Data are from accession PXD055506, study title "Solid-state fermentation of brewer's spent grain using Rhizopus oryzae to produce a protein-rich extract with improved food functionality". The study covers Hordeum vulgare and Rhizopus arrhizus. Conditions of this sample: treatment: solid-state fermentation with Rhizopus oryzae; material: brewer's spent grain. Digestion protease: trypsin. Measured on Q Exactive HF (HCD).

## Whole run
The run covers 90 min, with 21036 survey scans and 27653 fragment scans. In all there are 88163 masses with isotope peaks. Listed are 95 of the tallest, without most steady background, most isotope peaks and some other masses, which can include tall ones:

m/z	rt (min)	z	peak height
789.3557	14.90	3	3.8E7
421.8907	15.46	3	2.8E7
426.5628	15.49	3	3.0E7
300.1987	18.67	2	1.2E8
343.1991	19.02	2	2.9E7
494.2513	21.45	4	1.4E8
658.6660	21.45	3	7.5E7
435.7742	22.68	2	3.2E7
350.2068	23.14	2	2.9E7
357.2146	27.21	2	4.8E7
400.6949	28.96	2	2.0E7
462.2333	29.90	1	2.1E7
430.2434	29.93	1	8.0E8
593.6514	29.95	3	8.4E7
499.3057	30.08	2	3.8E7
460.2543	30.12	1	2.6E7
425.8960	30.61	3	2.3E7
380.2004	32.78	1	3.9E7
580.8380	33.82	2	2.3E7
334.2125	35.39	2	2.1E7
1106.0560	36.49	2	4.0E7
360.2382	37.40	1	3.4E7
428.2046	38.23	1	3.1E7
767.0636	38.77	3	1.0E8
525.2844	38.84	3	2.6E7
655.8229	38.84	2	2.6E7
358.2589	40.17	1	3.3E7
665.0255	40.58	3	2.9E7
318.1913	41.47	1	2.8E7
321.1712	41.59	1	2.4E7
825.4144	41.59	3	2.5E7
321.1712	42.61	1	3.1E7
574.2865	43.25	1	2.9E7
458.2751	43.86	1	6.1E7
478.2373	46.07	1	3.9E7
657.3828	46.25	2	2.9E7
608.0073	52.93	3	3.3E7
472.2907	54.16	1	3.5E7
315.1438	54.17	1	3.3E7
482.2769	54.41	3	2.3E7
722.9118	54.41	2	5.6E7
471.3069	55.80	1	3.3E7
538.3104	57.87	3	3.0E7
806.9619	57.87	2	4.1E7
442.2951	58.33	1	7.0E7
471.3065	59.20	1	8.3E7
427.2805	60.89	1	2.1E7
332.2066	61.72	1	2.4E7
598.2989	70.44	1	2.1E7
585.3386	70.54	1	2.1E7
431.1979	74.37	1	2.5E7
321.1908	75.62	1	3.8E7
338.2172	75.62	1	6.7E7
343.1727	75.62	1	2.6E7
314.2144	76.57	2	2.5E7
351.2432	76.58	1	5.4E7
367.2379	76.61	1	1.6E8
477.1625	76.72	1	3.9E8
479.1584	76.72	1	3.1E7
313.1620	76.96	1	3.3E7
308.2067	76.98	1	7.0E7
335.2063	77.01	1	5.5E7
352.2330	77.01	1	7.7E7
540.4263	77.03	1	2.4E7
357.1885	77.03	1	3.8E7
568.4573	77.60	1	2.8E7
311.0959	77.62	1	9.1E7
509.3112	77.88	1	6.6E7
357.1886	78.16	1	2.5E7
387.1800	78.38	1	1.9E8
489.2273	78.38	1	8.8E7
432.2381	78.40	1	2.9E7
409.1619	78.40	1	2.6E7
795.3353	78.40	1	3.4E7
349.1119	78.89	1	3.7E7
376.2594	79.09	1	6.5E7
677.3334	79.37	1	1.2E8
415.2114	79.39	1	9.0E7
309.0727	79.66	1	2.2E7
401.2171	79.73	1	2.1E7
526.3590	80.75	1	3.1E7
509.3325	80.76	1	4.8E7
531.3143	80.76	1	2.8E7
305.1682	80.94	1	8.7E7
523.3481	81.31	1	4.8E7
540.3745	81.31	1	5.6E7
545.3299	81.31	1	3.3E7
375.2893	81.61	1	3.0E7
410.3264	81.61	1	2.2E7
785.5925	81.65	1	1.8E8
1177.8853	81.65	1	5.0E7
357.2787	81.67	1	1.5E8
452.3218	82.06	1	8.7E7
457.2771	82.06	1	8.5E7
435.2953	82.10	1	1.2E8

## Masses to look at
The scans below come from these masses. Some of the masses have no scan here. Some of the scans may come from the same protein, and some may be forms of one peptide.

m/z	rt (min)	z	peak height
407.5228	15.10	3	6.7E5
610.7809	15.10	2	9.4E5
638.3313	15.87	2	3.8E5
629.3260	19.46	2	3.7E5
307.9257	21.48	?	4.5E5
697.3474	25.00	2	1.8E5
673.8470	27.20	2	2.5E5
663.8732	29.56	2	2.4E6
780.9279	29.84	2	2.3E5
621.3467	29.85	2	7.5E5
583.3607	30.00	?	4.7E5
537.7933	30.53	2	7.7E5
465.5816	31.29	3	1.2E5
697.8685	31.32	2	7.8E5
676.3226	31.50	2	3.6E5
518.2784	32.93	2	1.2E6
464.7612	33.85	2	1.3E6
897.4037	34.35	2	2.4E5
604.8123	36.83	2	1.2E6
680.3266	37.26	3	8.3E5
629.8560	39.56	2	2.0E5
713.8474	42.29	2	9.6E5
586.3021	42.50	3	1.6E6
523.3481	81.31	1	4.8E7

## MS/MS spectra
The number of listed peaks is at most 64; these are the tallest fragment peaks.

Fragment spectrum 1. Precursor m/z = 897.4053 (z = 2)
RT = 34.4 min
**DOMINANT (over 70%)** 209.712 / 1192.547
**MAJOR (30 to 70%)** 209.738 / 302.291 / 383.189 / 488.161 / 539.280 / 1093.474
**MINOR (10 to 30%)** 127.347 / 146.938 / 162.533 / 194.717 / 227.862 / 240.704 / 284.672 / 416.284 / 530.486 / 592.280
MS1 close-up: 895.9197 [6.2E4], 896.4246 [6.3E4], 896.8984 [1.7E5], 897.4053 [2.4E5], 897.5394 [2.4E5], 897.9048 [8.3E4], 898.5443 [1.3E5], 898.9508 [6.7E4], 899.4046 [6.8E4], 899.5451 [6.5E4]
Ranking: {"DDQEIVGEQDVNFER isolated at M+1": "60%"}
Protein: Ricin B lectin domain-containing protein (G6F51_003906, A0A9P7CDP2), if the peptide is right
Peak annotations:
b4	488.16
y9	1093.47
y10	1192.55

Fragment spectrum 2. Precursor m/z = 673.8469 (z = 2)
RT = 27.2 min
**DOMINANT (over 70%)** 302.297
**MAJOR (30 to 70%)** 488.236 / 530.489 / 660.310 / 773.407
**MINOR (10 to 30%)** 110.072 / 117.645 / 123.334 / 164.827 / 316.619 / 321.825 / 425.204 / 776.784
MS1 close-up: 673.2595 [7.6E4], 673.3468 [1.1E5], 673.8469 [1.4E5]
Ranking: {"ADSSLVLTAPDEK isolated at M+1": "85%"}
Protein: Ricin B lectin domain-containing protein (G6F51_003906, A0A9P7CDP2)
Peak annotations:
y4	488.24
y6	660.31
y7	773.41

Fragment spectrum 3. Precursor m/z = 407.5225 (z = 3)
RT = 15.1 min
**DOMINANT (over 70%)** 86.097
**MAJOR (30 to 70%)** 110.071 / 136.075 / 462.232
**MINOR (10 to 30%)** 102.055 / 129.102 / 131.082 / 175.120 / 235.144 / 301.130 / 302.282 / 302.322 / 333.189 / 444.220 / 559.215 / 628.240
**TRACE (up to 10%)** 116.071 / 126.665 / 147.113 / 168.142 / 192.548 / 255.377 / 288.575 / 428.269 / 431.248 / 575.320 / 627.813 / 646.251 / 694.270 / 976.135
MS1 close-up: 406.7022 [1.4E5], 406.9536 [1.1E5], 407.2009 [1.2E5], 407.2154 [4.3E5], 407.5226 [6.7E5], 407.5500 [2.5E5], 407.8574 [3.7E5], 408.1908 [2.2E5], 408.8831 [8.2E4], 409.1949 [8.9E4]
Ranking: {"HYEESLESAR": "99%"}
Protein: Ricin B lectin domain-containing protein (G6F51_003906, A0A9P7CDP2)
Peak annotations:
Imm-L/I	86.10
Imm-E	102.06
Imm-H	110.07
Imm-Y	136.08
y1	175.12
b2	301.13
y3	333.19
y4-H2O	444.22
y4	462.23
b4	559.22
y5	575.32
b5-H2O	628.24
b5	646.25

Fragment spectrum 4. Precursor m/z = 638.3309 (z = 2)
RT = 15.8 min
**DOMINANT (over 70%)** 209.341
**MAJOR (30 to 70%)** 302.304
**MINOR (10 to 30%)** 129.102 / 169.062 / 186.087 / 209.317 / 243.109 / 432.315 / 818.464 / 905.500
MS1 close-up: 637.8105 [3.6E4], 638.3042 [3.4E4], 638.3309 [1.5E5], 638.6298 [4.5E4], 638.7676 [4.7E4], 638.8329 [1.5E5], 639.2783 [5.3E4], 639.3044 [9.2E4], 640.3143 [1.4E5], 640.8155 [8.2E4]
Ranking: {"ANGQSTTGVLEAK": "90%"}
Protein: Ricin B lectin domain-containing protein (G6F51_003906, A0A9P7CDP2)
Peak annotations:
y1-H2O	129.10
b2-NH3	169.06
b2	186.09
b3	243.11
y8	818.46
y9	905.50

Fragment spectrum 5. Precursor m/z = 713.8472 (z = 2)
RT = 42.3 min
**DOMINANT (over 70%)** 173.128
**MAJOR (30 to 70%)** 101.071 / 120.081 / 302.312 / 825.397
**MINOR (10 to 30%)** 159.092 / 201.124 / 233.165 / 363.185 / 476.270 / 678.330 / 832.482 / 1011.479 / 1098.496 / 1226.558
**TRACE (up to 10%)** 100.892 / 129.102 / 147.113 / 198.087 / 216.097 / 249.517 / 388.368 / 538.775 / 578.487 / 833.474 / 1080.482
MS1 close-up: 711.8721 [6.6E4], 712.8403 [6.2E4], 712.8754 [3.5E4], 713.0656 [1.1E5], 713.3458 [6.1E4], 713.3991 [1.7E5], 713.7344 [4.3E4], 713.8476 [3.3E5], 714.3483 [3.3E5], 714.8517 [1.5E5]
Ranking: {"TVQSWFSDLSEK": "99%"}
Protein: Ricin B lectin domain-containing protein (G6F51_003906, A0A9P7CDP2)
Peak annotations:
Imm-Q	101.07
Imm-F	120.08
y1-H2O	129.10
y1	147.11
Imm-W	159.09
a2	173.13
int(QS-H2O)	198.09
b2	201.12
int(QS)	216.10
y3	363.19
y4	476.27
y6	678.33
y7	825.40
y8	1011.48
y9-H2O	1080.48
y9	1098.50
y10	1226.56

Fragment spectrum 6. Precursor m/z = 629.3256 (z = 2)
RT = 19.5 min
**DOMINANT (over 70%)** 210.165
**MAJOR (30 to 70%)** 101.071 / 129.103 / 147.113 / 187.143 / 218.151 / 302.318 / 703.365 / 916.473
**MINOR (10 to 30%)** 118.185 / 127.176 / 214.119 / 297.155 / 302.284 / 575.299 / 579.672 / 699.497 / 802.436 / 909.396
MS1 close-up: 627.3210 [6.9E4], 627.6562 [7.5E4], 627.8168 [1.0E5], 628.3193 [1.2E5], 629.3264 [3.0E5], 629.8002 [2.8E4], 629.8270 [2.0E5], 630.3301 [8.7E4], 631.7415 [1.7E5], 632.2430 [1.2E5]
Ranking: {"QGGVNVQEDIAK": "99%"}
Protein: a variant or close relative of Ricin B lectin domain-containing protein (G6F51_003906, A0A9P7CDP2)
Peak annotations:
a1	101.07
y1-H2O	129.10
y1	147.11
int(VN)	214.12
y2	218.15
y5	575.30
y6	703.37
y7	802.44
b9-H2O	909.40
y8	916.47

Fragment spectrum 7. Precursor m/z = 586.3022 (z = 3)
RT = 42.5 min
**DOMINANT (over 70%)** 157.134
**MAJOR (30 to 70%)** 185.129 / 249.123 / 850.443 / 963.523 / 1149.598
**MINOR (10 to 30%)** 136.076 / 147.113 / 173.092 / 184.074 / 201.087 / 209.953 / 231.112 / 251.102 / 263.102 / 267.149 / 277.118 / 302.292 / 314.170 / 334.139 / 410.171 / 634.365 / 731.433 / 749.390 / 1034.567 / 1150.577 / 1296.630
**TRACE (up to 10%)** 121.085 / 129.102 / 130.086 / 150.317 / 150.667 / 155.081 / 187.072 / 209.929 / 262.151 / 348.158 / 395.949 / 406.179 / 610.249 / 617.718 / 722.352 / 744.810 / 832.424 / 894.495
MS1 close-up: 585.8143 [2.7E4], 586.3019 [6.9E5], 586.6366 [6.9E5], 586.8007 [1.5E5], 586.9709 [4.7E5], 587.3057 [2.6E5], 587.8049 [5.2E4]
Ranking: {"LAEFFDAITDRPSFK": "99%"}
Protein: Glutathione S-transferase (G6F51_003501, A0A9P6YHP7)
Peak annotations:
y1-H2O	129.10
y1-NH3	130.09
y1	147.11
a2	157.13
int(AE-CO)	173.09
b2	185.13
int(DA)	187.07
int(AE)	201.09
int(EF-CO)	249.12
int(FD)	263.10
int(EF)	277.12
b3	314.17
int(FDA)	334.14
int(AEF)	348.16
int(FFD)	410.17
y5	634.37
y6	749.39
y7-H2O	832.42
y7	850.44
y8	963.52
y9	1034.57
y10	1149.60

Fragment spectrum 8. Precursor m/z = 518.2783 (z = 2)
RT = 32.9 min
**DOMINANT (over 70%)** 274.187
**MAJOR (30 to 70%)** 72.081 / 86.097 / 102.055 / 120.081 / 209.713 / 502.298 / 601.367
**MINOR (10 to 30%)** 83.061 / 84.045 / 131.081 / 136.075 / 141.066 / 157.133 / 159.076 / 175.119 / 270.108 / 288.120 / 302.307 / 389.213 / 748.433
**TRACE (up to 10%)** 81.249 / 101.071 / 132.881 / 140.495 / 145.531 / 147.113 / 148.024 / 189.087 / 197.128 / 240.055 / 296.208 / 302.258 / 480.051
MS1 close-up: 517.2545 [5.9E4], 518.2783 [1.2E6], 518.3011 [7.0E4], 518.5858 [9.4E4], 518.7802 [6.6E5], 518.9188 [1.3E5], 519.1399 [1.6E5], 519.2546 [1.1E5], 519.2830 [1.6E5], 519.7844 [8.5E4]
Ranking: {"ASEFVLDVR": "99%"}
Protein: Ricin B lectin domain-containing protein (G6F51_003906, A0A9P7CDP2)
Peak annotations:
Imm-V	72.08
Imm-E-H2O	84.05
Imm-L/I	86.10
Imm-E	102.06
Imm-F	120.08
a2	131.08
b2-H2O	141.07
b2	159.08
y1	175.12
b3-H2O	270.11
y2	274.19
b3	288.12
y3	389.21
y4	502.30
y5	601.37
y6	748.43

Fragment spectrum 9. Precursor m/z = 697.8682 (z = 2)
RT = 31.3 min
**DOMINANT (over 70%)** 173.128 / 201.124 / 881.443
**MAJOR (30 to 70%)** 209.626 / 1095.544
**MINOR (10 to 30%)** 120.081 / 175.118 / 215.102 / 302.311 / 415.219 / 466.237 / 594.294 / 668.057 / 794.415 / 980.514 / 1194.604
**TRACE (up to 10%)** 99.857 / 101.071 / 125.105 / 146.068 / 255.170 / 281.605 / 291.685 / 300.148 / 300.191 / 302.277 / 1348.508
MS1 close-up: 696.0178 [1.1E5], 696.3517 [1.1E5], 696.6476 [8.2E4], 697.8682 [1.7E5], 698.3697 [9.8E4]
Ranking: {"SLVDVSTVQQYR": "99%"}
Protein: Ricin B lectin domain-containing protein (G6F51_003906, A0A9P7CDP2)
Peak annotations:
Imm-Q	101.07
a2	173.13
y1	175.12
b2	201.12
int(VD)	215.10
b3	300.19
b4	415.22
y3	466.24
y4	594.29
y6	794.42
y7	881.44
y8	980.51
y9	1095.54
y10	1194.60

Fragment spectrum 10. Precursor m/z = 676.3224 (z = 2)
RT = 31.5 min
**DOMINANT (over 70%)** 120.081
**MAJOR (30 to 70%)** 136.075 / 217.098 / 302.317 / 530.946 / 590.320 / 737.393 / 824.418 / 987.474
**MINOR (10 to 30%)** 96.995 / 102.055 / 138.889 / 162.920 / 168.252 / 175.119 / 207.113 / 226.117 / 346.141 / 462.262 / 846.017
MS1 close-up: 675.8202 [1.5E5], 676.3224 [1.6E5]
Ranking: {"FSEYSFGATVSR isolated at M+1": "85%"}
Protein: Ricin B lectin domain-containing protein (G6F51_000705, A0A9P6YNR1)
Peak annotations:
Imm-E	102.06
Imm-F	120.08
Imm-Y	136.08
y1	175.12
a2	207.11
b2-H2O	217.10
b3-H2O	346.14
y4	462.26
y6	590.32
y7	737.39
y8	824.42
y9	987.47

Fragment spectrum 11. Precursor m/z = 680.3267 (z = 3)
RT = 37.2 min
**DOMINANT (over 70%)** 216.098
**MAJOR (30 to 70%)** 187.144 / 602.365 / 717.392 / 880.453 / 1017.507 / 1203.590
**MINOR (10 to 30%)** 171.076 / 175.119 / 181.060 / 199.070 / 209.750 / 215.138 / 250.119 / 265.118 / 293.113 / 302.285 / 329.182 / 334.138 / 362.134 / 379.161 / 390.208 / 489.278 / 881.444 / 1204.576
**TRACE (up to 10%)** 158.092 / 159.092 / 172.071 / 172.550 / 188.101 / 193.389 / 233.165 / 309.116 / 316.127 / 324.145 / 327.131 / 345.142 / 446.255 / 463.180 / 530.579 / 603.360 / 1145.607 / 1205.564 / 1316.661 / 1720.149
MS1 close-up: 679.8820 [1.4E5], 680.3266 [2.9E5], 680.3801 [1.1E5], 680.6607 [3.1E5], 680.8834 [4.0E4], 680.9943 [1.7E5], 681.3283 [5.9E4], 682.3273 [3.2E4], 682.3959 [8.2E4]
Ranking: {"TNYESQLWHYDIVTNR": "99%"}
Protein: Ricin B lectin domain-containing protein (G6F51_003906, A0A9P7CDP2)
Peak annotations:
y1-NH3	158.09
Imm-W	159.09
y1	175.12
a2	188.10
b2-NH3	199.07
b2	216.10
int(YE-CO)	265.12
int(YE)	293.11
int(WH)	324.15
int(ESQ-H2O)	327.13
int(SQL)	329.18
int(ESQ)	345.14
b3-NH3	362.13
b3	379.16
y3	390.21
y4	489.28
y5	602.37
y6	717.39
y7	880.45
y8	1017.51
y9	1203.59

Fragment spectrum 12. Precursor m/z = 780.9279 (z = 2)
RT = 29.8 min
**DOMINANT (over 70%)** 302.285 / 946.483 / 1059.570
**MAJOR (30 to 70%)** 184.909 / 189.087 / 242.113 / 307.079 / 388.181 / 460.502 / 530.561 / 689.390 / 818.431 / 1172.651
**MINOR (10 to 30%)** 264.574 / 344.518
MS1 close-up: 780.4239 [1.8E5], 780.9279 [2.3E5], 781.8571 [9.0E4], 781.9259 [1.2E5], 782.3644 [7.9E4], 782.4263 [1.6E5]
Ranking: {"TSAQIIQESQSIVR isolated at M+1": "90%"}
Protein: Ricin B lectin domain-containing protein (G6F51_003906, A0A9P7CDP2)
Peak annotations:
b2	189.09
b3-H2O	242.11
b4	388.18
y6	689.39
y7	818.43
y8	946.48
y9	1059.57
y10	1172.65

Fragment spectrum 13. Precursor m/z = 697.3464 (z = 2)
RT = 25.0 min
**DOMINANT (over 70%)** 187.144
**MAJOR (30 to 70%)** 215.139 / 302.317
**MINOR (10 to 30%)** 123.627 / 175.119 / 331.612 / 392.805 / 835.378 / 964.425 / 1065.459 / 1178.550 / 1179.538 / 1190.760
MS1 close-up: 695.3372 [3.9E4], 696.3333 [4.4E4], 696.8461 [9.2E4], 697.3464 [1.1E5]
Ranking: {"TIITESDTEIDR isolated at M+1": "90%"}
Protein: Ricin B lectin domain-containing protein (G6F51_003906, A0A9P7CDP2)
Peak annotations:
y1	175.12
a2	187.14
b2	215.14
y7	835.38
y8	964.43
y9	1065.46
y10	1178.55

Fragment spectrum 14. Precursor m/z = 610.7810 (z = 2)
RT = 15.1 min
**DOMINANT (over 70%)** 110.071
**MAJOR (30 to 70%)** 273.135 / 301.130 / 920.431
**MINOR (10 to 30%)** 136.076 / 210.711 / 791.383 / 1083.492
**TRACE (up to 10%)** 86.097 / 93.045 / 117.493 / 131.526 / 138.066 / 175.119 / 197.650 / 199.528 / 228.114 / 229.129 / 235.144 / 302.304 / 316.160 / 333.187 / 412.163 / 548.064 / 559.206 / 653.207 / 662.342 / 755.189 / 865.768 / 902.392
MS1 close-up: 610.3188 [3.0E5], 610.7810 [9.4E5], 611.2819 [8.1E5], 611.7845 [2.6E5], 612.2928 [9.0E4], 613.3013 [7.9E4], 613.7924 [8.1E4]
Same neutral mass as scan 3, in a different charge state and at about the same time. Shared peaks include that scan's b2, b4, y1 and y3.
Ranking: {"HYEESLESAR": "99%"}
Protein: Ricin B lectin domain-containing protein (G6F51_003906, A0A9P7CDP2)
Peak annotations:
Imm-L/I	86.10
Imm-H	110.07
Imm-Y	136.08
y1	175.12
y2-NH3	229.13
a2	273.14
b2	301.13
y3-NH3	316.16
y3	333.19
b3-H2O	412.16
b4	559.21
y6	662.34
y7	791.38
y8	920.43
y9	1083.49

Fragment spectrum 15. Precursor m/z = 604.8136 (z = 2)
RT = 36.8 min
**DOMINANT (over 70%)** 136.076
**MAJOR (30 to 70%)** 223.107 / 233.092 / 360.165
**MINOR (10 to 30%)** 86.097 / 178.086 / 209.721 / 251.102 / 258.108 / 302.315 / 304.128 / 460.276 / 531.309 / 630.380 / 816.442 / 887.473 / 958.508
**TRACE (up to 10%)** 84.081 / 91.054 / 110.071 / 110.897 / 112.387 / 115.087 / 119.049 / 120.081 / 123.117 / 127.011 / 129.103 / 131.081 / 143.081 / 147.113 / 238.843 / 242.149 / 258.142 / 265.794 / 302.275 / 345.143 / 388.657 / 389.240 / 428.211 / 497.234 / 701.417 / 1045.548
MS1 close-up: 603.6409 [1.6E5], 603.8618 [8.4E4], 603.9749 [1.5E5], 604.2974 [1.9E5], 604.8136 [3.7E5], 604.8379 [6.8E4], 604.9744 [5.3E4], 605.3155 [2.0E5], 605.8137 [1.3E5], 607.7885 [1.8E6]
Ranking: {"YSAADAVAALEK": "99%"}
Protein: Cytochrome b-c1 complex subunit 2, mitochondrial (G6F51_011251, A0A9P7C593)
Peak annotations:
Imm-K-NH3	84.08
Imm-L/I	86.10
int(AA-CO)	115.09
y1-H2O	129.10
Imm-Y	136.08
int(AA)	143.08
y1	147.11
a2	223.11
b2-H2O	233.09
int(AVA)	242.15
b2	251.10
int(AAD)	258.11
y2-H2O	258.14
b3-H2O	304.13
y3	389.24
y4	460.28
y5	531.31
y6	630.38
y7	701.42
y8	816.44
y9	887.47
y10	958.51
y11	1045.55

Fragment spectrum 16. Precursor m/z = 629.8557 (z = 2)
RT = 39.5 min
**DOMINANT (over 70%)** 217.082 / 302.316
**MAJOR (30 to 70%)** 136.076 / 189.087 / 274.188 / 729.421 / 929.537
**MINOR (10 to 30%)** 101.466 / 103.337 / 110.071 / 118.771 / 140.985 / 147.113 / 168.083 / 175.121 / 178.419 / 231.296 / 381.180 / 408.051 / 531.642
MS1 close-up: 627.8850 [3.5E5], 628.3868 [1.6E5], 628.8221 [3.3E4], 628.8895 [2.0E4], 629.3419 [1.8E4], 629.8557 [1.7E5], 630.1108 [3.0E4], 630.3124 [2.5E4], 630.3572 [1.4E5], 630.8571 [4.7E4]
Ranking: {"SELSLVIQDVR": "99%"}
Protein: Ricin B lectin domain-containing protein (G6F51_003906, A0A9P7CDP2)
Peak annotations:
y1	175.12
a2	189.09
b2	217.08
y2	274.19
y6	729.42
y8	929.54

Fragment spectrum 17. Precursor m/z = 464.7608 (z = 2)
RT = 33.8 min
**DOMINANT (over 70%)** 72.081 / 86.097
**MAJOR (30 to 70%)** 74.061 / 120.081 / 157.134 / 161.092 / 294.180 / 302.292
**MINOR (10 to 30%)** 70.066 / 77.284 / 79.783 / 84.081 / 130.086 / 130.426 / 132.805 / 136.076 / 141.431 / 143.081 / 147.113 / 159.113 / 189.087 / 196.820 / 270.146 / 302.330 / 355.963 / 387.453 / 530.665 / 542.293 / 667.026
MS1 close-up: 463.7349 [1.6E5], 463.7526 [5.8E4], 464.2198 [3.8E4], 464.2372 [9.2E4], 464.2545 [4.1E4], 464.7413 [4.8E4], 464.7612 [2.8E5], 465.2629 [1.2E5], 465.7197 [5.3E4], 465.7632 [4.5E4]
Ranking: {"TSVVTFFK": "70%"}
Protein: Ricin B lectin domain-containing protein (G6F51_003906, A0A9P7CDP2), if the peptide is right
Peak annotations:
Imm-V	72.08
a1	74.06
Imm-K-NH3	84.08
Imm-F	120.08
y1-NH3	130.09
y1	147.11
a2	161.09
b2	189.09
b3-H2O	270.15
y2	294.18
y4	542.29

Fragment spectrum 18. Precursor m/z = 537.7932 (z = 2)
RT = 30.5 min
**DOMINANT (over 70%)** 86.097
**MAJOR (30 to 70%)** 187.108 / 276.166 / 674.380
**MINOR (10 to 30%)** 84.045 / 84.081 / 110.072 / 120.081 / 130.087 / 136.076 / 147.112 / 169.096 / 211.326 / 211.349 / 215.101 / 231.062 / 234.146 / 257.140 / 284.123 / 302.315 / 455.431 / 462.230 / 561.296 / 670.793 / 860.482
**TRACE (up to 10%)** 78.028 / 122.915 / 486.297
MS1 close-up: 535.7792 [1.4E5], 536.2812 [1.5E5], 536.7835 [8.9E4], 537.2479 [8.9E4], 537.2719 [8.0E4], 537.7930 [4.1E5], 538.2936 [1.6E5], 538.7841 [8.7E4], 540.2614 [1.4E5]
Ranking: {"DVSVLVADTR": "99%"}
Protein: Ricin B lectin domain-containing protein (G6F51_003906, A0A9P7CDP2)
Peak annotations:
Imm-L/I	86.10
a2	187.11
b2	215.10
y2	276.17
b3-H2O	284.12
y4	462.23
y5	561.30
y6	674.38
y8	860.48

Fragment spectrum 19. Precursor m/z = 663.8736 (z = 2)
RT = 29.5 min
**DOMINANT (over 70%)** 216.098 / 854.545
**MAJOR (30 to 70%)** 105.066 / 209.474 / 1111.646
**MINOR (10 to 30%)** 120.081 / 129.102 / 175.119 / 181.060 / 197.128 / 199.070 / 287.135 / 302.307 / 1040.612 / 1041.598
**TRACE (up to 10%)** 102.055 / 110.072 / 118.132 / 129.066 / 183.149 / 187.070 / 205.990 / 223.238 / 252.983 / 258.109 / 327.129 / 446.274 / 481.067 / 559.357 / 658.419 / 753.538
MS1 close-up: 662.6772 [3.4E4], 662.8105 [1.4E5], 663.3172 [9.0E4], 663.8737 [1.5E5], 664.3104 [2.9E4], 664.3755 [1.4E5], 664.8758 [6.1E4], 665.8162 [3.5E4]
Ranking: {"SQAGEPVVIASIR": "99%"}
Protein: Ricin B lectin domain-containing protein (G6F51_003906, A0A9P7CDP2)
Peak annotations:
Imm-E	102.06
int(AG)	129.07
y1	175.12
int(GE)	187.07
int(PV)	197.13
b2-NH3	199.07
b2	216.10
int(AGE)	258.11
b3	287.14
b4-NH3	327.13
y4	446.27
y5	559.36
y6	658.42
y8	854.55
y10	1040.61
y11	1111.65

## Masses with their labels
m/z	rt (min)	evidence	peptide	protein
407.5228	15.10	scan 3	HYEESLESAR	Ricin B lectin domain-containing protein (A0A9P7CDP2)
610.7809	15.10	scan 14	HYEESLESAR	Ricin B lectin domain-containing protein (A0A9P7CDP2)
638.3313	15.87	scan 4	ANGQSTTGVLEAK	Ricin B lectin domain-containing protein (A0A9P7CDP2)
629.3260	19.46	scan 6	QGGVNVQEDIAK	a variant or close relative of Ricin B lectin domain-containing protein (A0A9P7CDP2)
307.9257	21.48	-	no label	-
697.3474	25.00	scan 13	TIITESDTEIDR isolated at M+1	Ricin B lectin domain-containing protein (A0A9P7CDP2)
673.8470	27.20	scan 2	ADSSLVLTAPDEK isolated at M+1	Ricin B lectin domain-containing protein (A0A9P7CDP2)
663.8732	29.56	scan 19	SQAGEPVVIASIR	Ricin B lectin domain-containing protein (A0A9P7CDP2)
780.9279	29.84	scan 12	TSAQIIQESQSIVR isolated at M+1	Ricin B lectin domain-containing protein (A0A9P7CDP2)
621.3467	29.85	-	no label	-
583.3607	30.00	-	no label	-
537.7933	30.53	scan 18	DVSVLVADTR	Ricin B lectin domain-containing protein (A0A9P7CDP2)
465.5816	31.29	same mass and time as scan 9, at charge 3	SLVDVSTVQQYR	Ricin B lectin domain-containing protein (A0A9P7CDP2)
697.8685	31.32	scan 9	SLVDVSTVQQYR	Ricin B lectin domain-containing protein (A0A9P7CDP2)
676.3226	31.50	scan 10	FSEYSFGATVSR isolated at M+1	Ricin B lectin domain-containing protein (A0A9P6YNR1)
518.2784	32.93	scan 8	ASEFVLDVR	Ricin B lectin domain-containing protein (A0A9P7CDP2)
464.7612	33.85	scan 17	TSVVTFFK (uncertain)	Ricin B lectin domain-containing protein (A0A9P7CDP2), if the peptide is right
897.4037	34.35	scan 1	DDQEIVGEQDVNFER isolated at M+1 (uncertain)	Ricin B lectin domain-containing protein (A0A9P7CDP2), if the peptide is right
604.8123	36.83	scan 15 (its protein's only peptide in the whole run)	YSAADAVAALEK	Cytochrome b-c1 complex subunit 2, mitochondrial (A0A9P7C593) (rests on one peptide)
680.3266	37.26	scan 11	TNYESQLWHYDIVTNR	Ricin B lectin domain-containing protein (A0A9P7CDP2)
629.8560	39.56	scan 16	SELSLVIQDVR	Ricin B lectin domain-containing protein (A0A9P7CDP2)
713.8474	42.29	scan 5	TVQSWFSDLSEK	Ricin B lectin domain-containing protein (A0A9P7CDP2)
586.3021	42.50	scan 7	LAEFFDAITDRPSFK	Glutathione S-transferase (A0A9P6YHP7)
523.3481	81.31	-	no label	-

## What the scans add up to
- Scans 2, 3, 4, 5, 6, 8, 9, 11, 12, 13, 14, 16, 18 and 19: 13 peptides of Ricin B lectin domain-containing protein (G6F51_003906, A0A9P7CDP2) or of its close relatives. Scans 1 and 17 may belong here too.